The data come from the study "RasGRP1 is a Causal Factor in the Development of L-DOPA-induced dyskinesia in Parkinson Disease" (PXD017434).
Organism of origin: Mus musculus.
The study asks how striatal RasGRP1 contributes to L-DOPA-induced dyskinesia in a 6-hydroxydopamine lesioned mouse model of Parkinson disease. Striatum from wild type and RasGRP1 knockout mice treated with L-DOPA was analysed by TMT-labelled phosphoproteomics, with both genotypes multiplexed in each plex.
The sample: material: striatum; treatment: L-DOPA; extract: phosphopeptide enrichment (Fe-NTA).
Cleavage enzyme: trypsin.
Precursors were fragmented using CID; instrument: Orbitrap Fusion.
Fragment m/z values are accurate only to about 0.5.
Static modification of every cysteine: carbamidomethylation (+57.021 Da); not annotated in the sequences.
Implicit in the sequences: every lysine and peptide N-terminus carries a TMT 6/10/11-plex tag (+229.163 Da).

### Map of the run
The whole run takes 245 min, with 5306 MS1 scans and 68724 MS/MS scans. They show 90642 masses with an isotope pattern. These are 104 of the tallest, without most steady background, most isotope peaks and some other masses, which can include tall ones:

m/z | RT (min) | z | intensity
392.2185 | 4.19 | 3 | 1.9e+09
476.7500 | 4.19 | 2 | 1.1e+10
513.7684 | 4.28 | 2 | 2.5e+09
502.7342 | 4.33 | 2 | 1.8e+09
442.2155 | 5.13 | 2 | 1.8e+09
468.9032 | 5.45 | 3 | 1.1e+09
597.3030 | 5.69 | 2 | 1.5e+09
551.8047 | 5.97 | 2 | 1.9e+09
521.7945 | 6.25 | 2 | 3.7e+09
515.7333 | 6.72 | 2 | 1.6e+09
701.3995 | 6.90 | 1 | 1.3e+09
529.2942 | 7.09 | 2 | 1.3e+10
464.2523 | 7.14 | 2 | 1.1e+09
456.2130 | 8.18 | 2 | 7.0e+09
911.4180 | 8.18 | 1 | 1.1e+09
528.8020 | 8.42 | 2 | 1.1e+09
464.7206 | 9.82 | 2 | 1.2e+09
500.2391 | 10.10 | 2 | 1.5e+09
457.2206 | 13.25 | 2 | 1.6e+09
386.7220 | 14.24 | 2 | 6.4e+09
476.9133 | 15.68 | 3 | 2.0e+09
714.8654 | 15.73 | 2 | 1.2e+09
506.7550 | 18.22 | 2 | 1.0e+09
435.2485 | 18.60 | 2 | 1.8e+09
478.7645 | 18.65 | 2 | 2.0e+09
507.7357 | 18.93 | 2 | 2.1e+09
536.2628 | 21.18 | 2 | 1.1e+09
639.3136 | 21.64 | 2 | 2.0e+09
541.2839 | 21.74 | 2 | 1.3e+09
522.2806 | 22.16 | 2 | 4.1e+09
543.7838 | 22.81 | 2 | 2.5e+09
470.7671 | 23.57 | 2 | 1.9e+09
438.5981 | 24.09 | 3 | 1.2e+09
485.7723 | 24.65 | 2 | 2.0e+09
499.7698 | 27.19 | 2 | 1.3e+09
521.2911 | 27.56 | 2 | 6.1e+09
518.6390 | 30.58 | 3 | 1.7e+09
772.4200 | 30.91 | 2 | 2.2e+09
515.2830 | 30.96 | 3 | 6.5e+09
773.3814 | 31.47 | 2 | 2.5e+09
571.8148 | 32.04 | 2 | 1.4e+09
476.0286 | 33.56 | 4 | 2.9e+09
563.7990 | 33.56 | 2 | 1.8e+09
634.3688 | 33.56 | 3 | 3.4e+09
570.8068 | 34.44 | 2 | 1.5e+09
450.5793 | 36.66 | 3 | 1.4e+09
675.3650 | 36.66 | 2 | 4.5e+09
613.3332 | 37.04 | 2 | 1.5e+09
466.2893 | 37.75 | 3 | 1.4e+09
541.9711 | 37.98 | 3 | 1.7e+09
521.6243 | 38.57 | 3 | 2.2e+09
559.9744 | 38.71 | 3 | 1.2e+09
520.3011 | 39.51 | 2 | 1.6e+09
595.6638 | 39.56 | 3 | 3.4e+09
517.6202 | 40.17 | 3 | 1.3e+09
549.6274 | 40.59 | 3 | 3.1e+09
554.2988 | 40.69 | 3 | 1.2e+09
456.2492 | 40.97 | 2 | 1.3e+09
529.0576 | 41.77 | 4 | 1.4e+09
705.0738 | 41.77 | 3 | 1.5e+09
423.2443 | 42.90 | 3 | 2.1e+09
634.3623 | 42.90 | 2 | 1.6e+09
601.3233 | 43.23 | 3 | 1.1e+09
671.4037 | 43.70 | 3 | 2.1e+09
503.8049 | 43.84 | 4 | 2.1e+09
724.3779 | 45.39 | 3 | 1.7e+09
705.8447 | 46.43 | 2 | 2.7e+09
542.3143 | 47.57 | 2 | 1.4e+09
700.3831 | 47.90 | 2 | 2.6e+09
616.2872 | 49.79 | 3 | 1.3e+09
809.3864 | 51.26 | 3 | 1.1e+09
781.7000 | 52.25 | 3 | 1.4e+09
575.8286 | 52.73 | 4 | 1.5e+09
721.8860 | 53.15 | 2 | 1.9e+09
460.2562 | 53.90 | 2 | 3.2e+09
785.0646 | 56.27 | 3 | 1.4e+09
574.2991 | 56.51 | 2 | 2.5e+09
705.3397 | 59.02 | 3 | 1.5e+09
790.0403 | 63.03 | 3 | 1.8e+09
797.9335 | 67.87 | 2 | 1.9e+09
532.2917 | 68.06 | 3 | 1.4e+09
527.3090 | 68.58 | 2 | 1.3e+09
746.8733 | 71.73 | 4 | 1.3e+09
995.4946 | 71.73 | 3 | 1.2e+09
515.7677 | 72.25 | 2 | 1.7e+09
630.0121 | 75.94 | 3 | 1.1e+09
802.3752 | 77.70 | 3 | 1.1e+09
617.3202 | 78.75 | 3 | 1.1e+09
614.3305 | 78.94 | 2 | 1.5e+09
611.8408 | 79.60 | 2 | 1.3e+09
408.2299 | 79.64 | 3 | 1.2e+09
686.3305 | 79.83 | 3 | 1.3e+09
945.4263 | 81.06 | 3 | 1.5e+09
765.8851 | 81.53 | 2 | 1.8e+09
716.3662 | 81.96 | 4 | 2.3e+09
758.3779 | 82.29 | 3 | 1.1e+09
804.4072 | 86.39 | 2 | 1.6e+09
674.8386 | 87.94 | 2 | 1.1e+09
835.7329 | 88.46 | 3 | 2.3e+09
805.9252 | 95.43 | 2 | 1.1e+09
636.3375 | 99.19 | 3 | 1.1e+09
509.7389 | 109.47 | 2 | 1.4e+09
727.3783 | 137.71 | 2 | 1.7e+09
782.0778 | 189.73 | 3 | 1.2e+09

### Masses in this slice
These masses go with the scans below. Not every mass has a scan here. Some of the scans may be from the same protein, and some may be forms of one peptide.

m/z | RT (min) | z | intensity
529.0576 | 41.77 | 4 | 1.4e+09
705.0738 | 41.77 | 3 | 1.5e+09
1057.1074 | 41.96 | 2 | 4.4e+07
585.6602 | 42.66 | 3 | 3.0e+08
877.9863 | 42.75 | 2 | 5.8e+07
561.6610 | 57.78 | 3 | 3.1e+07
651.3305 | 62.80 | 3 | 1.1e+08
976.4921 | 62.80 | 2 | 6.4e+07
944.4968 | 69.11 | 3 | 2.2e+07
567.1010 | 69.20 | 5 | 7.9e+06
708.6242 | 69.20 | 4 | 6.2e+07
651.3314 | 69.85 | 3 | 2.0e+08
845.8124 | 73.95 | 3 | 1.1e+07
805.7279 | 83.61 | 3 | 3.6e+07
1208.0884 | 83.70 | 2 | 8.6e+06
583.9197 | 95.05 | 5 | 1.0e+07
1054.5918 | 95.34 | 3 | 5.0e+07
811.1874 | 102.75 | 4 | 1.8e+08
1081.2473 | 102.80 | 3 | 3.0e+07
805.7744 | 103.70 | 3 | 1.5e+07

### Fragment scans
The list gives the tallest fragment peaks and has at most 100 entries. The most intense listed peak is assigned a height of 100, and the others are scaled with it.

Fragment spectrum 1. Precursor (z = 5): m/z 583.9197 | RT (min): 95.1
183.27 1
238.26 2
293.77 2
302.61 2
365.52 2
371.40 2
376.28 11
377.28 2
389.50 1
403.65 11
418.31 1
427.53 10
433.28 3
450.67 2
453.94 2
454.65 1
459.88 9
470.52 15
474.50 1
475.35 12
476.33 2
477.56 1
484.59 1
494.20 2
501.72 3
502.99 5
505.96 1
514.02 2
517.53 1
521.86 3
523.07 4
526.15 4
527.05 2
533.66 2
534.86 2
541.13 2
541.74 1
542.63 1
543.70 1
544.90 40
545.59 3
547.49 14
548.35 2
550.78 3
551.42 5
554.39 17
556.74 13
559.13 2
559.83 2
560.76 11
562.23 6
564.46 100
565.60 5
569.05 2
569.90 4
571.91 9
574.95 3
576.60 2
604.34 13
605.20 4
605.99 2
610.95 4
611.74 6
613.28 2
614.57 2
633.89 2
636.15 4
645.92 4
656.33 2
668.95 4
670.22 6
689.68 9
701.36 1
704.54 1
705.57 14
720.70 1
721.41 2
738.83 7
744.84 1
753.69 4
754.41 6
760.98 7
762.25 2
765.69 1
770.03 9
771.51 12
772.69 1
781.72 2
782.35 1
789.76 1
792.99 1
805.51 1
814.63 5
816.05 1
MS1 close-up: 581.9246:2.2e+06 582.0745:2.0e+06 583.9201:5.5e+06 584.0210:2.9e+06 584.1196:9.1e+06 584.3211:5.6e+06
Proposed sequence: SPAEAKS[Phospho]PAEAKS[Phospho]PIEVK [75%]; else S[Phospho]PAEAKSPAEAKS[Phospho]PIEVK [20%]
Ion assignments for the first candidate: 376.28 [y1], 377.28 [y1 iso1], 475.35 [y2], 476.33 [y2 iso1], 556.74 [b7-H3PO4++], 564.46 [precursor-H3PO4^5], 604.34 [y3], 605.20 [y3 iso1], 689.68 [b9++], 770.03 [y9++], 771.51 [b15+++]

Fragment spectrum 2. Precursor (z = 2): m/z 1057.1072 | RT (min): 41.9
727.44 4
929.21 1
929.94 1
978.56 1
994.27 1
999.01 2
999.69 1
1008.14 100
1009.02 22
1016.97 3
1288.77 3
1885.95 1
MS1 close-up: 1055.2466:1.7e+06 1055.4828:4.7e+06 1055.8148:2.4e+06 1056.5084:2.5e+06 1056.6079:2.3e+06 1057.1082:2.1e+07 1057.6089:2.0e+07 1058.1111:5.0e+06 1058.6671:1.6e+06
Proposed sequence: AKS[Phospho]PEKEEAK [60%]
Ion assignments: 727.44 [b3-H3PO4], 1008.14 [precursor-H3PO4++], 1288.77 [y7]

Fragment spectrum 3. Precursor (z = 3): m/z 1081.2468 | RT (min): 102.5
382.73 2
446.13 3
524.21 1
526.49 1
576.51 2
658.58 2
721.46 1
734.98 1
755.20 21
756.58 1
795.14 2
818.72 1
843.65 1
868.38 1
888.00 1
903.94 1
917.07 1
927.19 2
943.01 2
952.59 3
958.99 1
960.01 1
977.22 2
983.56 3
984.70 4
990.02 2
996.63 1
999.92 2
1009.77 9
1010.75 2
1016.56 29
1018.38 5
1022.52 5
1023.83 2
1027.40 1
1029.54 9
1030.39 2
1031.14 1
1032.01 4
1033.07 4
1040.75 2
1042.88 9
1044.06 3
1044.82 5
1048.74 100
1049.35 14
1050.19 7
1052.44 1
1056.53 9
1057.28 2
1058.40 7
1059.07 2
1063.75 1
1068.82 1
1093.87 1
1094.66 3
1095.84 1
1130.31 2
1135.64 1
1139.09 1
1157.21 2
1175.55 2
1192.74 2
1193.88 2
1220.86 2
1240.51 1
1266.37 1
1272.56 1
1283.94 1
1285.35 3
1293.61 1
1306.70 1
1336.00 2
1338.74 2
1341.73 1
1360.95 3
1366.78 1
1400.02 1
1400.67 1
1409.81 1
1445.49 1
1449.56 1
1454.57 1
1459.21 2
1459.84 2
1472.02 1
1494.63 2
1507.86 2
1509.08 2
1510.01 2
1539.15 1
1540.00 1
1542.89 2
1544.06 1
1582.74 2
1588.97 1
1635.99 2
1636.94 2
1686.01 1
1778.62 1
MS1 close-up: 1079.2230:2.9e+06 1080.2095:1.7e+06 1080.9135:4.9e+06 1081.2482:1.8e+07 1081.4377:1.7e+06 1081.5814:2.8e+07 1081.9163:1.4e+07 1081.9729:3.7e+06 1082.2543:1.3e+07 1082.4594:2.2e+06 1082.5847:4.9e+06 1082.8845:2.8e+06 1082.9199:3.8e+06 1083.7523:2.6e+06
Proposed sequence: AKPLDVKS[Phospho]PEAQT[Phospho]PVQEEAK [99%]
Ion assignments: 755.20 [b8-H3PO4++], 952.59 [b11++], 983.56 [b5], 1016.56 [b12++], 1029.54 [y7], 1030.39 [y7 iso1], 1032.01 [y14-H3PO4++], 1048.74 [precursor-H3PO4+++], 1058.40 [b13-H3PO4++], 1509.08 [b8-H3PO4], 1510.01 [b8-H3PO4 iso1]

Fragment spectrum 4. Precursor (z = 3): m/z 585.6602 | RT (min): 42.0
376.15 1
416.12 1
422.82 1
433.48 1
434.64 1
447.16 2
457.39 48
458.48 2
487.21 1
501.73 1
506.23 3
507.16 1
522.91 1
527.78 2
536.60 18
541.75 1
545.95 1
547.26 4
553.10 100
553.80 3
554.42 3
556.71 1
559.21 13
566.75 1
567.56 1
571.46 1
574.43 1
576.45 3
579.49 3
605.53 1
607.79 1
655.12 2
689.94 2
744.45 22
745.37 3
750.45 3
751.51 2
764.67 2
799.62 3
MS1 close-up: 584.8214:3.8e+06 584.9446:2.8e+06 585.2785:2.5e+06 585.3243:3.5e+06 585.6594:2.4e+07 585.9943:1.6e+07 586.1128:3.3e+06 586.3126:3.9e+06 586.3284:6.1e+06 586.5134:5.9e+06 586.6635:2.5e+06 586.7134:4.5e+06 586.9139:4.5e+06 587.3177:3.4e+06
Proposed sequence: EGAKS[Phospho]PAEAK [99%]
Ion assignments: 457.39 [b5-H3PO4++], 553.10 [precursor-H3PO4+++], 559.21 [y3-NH3], 576.45 [y3], 744.45 [y5], 745.37 [y5 iso1]

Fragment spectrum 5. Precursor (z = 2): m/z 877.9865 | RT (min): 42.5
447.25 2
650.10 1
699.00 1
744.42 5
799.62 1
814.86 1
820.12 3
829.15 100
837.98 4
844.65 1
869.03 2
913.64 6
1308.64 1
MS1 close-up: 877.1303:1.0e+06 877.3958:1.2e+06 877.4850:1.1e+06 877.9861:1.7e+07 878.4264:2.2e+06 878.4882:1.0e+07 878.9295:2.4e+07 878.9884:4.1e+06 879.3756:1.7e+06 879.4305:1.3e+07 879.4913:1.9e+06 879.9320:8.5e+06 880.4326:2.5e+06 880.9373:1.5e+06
Proposed sequence: EGAKS[Phospho]PAEAK [90%]
Ion assignments: 447.25 [y2], 744.42 [y5], 829.15 [precursor-H3PO4++], 913.64 [b5-H3PO4], 1308.64 [b8]

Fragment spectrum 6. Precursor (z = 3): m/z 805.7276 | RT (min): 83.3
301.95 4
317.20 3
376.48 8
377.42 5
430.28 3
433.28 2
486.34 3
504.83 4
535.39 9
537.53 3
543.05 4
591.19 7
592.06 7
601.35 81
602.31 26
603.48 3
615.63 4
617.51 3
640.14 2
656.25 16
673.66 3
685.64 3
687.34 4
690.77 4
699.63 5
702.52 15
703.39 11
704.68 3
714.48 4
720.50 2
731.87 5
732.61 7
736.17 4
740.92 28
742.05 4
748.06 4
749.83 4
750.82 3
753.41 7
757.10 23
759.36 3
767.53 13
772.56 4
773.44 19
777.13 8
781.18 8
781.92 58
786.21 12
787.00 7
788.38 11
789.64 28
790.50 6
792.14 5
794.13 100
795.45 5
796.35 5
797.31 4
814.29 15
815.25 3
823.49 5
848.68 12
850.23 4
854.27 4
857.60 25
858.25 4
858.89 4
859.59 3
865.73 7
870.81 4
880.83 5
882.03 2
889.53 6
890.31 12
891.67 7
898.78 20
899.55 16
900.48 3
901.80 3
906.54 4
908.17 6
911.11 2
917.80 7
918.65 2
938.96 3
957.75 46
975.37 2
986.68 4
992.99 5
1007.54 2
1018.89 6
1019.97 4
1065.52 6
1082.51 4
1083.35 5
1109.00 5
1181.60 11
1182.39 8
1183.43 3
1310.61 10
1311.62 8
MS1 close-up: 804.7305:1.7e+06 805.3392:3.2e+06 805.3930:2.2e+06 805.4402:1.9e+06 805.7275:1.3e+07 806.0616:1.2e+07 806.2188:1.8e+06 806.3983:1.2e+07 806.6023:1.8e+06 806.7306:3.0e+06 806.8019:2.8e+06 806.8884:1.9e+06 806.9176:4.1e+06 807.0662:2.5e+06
Proposed sequence: AES[Phospho]PETSAVESTQSTPQK [95%]
Ion assignments: 430.28 [b2], 486.34 [y2-H2O], 601.35 [y3], 602.31 [y3 iso1], 656.25 [b10++], 702.52 [y4], 740.92 [b12-H2O++], 773.44 [precursor-H3PO4+++], 789.64 [y5], 790.50 [y5 iso1], 814.29 [b13++], 823.49 [b5], 848.68 [b14-H2O++], 857.60 [b14++], 1082.51 [b8], 1181.60 [b9], 1310.61 [b10], 1311.62 [b10 iso1]

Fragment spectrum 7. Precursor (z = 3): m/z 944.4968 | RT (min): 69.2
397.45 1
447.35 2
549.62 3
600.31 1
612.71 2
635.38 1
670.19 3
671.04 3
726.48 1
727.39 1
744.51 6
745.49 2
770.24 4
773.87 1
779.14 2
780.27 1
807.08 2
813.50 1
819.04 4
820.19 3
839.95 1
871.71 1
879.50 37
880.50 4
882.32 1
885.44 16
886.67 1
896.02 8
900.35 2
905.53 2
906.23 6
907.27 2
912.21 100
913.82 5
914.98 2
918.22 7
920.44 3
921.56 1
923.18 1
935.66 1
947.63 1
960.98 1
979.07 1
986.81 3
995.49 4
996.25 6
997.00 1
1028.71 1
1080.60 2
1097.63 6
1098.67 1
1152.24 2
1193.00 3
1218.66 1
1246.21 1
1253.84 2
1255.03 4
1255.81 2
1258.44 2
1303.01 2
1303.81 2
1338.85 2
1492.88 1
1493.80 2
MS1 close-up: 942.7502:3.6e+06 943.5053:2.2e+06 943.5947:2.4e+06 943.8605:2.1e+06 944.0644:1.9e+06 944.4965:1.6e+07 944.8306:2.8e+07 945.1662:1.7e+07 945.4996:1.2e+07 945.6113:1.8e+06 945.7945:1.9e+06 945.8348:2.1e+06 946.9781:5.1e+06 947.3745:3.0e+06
Proposed sequence: SPGEAKS[Phospho]PAEAKS[Phospho]PAEAK [98%]
Ion assignments: 549.62 [b7-H3PO4++], 744.51 [y5], 745.49 [y5 iso1], 819.04 [y11++], 912.21 [precursor-H3PO4+++], 995.49 [b13-H3PO4++], 1097.63 [b7-H3PO4], 1098.67 [b7-H3PO4 iso1], 1193.00 [b16++]

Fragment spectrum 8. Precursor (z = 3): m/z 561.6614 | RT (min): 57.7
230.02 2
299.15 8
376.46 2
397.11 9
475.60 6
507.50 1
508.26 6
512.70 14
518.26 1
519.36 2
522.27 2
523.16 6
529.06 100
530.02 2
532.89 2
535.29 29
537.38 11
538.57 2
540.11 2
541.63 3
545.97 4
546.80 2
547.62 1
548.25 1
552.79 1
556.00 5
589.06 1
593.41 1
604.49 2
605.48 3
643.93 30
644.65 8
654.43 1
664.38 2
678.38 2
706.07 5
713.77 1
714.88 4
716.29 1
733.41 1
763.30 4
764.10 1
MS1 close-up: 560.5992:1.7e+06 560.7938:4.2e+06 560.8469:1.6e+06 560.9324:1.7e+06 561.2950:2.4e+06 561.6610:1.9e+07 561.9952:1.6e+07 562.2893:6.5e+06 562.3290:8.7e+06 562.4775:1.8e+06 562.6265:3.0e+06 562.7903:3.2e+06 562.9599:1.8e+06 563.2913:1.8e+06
Proposed sequence: S[Phospho]PVKEEVK [80%]; else S[Phospho]PVKEDIK [5%]
Ion assignments for the first candidate: 397.11 [b1], 475.60 [y2], 529.06 [precursor-H3PO4+++], 545.97 [y5++], 643.93 [y7++]

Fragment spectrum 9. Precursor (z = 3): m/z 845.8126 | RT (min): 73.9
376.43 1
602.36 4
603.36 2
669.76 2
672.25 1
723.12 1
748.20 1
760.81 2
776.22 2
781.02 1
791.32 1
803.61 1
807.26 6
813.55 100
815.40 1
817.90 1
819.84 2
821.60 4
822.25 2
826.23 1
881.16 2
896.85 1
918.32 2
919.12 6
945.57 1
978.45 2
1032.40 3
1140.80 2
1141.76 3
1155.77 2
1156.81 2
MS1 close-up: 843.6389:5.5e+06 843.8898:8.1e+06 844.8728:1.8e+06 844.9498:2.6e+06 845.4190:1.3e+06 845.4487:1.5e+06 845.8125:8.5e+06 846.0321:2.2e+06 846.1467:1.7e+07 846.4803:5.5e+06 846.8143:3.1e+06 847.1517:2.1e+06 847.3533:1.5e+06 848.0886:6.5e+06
Proposed sequence: EDIKPPAEAKS[Phospho]PEK [35%]
Ion assignments: 602.36 [y3], 603.36 [y3 iso1], 813.55 [precursor-H3PO4+++]

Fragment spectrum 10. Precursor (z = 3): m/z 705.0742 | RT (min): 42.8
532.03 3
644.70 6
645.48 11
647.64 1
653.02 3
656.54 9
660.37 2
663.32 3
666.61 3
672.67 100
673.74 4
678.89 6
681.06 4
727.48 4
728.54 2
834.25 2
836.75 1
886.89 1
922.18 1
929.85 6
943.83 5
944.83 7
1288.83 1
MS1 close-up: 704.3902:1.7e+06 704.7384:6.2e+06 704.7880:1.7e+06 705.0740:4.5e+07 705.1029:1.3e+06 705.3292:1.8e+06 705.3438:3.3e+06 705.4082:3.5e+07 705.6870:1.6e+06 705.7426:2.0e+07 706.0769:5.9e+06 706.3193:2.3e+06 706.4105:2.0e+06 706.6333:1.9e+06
Proposed sequence: AKS[Phospho]PEKEEAK [99%]
Ion assignments: 532.03 [y5++], 644.70 [y7++], 672.67 [precursor-H3PO4+++], 727.48 [b3-H3PO4], 1288.83 [y7]

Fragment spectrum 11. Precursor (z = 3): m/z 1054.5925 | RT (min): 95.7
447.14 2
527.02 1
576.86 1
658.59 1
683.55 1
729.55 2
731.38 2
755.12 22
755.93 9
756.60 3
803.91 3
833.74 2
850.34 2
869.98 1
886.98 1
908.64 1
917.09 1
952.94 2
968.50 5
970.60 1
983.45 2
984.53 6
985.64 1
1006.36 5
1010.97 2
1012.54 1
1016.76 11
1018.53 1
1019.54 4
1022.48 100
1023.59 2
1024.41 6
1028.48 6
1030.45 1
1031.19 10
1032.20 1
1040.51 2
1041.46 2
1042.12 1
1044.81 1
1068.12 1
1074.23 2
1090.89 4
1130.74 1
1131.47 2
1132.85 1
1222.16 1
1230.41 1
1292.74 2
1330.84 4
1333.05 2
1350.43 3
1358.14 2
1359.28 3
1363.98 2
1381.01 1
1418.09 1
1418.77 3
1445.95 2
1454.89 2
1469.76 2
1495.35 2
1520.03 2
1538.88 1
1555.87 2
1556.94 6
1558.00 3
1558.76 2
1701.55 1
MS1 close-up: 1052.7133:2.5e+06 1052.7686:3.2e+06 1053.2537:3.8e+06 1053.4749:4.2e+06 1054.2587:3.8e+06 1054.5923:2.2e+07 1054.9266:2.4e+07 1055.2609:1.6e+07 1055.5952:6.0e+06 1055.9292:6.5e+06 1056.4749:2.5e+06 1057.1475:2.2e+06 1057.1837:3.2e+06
Against scan 3, this peptide measures about 79.96 Da lighter. The peaks in common include that scan's b5, b11++ and b12++.
Proposed sequence: AKPLDVKS[Phospho]PEAQTPVQEEAK [99%]
Ion assignments: 755.12 [b8-H3PO4++], 952.94 [b11++], 983.45 [b5], 1016.76 [b12++]

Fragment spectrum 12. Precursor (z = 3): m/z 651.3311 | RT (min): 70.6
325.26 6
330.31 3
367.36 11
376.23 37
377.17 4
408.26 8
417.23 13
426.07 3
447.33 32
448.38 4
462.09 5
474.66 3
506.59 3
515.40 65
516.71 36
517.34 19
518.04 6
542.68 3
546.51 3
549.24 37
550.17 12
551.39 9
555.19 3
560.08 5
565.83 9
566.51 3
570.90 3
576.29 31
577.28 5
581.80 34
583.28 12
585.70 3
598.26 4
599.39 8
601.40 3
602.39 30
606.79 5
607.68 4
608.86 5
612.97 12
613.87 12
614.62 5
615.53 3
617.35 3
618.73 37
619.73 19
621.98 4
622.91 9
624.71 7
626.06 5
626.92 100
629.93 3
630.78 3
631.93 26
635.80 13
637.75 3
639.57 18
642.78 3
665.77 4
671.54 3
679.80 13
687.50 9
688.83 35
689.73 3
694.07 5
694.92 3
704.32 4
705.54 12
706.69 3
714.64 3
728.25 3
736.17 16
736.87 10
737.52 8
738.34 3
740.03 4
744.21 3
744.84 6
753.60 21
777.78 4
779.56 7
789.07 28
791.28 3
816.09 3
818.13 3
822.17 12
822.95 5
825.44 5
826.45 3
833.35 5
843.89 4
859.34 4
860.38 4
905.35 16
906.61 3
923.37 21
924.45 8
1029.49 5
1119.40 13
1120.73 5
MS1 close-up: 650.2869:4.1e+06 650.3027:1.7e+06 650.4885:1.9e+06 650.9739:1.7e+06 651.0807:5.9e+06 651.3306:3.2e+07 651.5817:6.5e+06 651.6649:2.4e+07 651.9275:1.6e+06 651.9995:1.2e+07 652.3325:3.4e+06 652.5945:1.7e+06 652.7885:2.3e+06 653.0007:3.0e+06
Proposed sequence: S[Phospho]PEAQTPVQEEAK [99%]
Ion assignments: 376.23 [y1], 377.17 [y1 iso1], 417.23 [y5++], 447.33 [y2], 448.38 [y2 iso1], 515.40 [y7++], 565.83 [y8++], 576.29 [y3], 577.28 [y3 iso1], 618.73 [precursor-H3PO4+++], 679.80 [b10-H2O++], 688.83 [b10++], 704.32 [b11-H3PO4++], 753.60 [b11++], 789.07 [b12++], 825.44 [b6-H3PO4], 826.45 [b6-H3PO4 iso1], 833.35 [y5], 905.35 [b6-H2O], 923.37 [b6], 924.45 [b6 iso1], 1029.49 [y7], 1119.40 [b8]

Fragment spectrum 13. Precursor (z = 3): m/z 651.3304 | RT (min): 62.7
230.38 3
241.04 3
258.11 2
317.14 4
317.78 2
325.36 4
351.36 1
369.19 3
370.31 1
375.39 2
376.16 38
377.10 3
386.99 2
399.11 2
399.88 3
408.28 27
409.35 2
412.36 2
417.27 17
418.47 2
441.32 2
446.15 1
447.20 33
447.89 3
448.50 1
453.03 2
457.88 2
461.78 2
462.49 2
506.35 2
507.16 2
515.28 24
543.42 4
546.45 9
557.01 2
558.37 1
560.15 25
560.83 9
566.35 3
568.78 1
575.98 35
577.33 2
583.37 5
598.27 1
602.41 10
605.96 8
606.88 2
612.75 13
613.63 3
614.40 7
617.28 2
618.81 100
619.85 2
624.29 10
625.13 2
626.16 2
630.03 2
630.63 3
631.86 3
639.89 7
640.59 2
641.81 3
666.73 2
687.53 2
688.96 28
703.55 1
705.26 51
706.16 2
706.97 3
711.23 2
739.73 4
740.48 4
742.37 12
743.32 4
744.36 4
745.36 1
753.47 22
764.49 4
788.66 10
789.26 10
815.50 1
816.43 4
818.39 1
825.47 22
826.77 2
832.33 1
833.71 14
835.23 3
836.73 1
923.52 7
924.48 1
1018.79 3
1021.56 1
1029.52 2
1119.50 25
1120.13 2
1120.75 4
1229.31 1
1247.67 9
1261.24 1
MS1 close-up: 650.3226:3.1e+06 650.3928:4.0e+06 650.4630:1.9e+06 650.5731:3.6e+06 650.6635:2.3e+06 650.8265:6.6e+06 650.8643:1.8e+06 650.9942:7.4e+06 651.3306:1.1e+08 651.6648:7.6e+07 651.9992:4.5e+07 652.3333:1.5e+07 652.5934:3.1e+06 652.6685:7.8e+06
The same precursor as scan 12, but 8 min earlier. A modification may sit on another residue here, which would move the fragments between the two sites. Recurring here: that scan's b6, b8, b10++, b11++, b12++, y1, y2 and y5++.
Proposed sequence: SPEAQT[Phospho]PVQEEAK [99%]
Ion assignments: 317.14 [b1], 376.16 [y1], 377.10 [y1 iso1], 417.27 [y5++], 447.20 [y2], 515.28 [y7++ or a3], 543.42 [b3], 560.15 [b8++], 605.96 [y8++], 614.40 [b4], 618.81 [precursor-H3PO4+++], 624.29 [b9++], 639.89 [b10-H3PO4++], 688.96 [b10++], 705.26 [y4 or y10++], 739.73 [b12-H3PO4++], 742.37 [b5], 743.32 [b5 iso1], 753.47 [b11++], 788.66 [b12++], 816.43 [y5-NH3], 825.47 [b6-H3PO4], 923.52 [b6], 924.48 [b6 iso1], 1119.50 [b8], 1247.67 [b9]

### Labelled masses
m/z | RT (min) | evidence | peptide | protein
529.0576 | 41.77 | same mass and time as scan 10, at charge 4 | AKS[Phospho]PEKEEAK | Nefh
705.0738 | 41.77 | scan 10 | AKS[Phospho]PEKEEAK | Nefh
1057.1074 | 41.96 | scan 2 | AKS[Phospho]PEKEEAK (uncertain) | Nefh, if the peptide is right
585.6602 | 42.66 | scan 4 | EGAKS[Phospho]PAEAK | Nefh
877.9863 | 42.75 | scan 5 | EGAKS[Phospho]PAEAK | Nefh
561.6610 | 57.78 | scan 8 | S[Phospho]PVKEEVK (uncertain) | Nefh, if the peptide is right
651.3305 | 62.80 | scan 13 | SPEAQT[Phospho]PVQEEAK | Nefh
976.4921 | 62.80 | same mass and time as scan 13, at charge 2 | SPEAQT[Phospho]PVQEEAK | Nefh
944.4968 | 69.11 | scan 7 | SPGEAKS[Phospho]PAEAKS[Phospho]PAEAK | Nefh
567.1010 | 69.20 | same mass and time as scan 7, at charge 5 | SPGEAKS[Phospho]PAEAKS[Phospho]PAEAK | Nefh
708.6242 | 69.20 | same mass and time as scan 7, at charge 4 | SPGEAKS[Phospho]PAEAKS[Phospho]PAEAK | Nefh
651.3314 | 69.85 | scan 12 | S[Phospho]PEAQTPVQEEAK | Nefh
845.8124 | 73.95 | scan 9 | EDIKPPAEAKS[Phospho]PEK (only a guess) | Nefh, if the peptide is right
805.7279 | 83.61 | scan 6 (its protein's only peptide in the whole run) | AES[Phospho]PETSAVESTQSTPQK | Pds5b (rests on one peptide)
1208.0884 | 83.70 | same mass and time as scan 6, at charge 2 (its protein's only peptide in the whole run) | AES[Phospho]PETSAVESTQSTPQK | Pds5b (rests on one peptide)
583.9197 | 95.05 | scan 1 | SPAEAKS[Phospho]PAEAKS[Phospho]PIEVK (site uncertain) | Nefh
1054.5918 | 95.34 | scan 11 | AKPLDVKS[Phospho]PEAQTPVQEEAK | Nefh
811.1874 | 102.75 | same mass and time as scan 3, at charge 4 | AKPLDVKS[Phospho]PEAQT[Phospho]PVQEEAK | Nefh
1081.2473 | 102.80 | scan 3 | AKPLDVKS[Phospho]PEAQT[Phospho]PVQEEAK | Nefh
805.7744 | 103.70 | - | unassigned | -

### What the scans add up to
- Scans 1, 3, 4, 5, 7, 10, 11, 12 and 13: 6 peptides of Neurofilament heavy polypeptide (Nefh, P19246). These scans cover residues 745-768, 779-788, 827-846 and 865-874 of its 1090 residues. Scans 2, 8 and 9 may belong here too.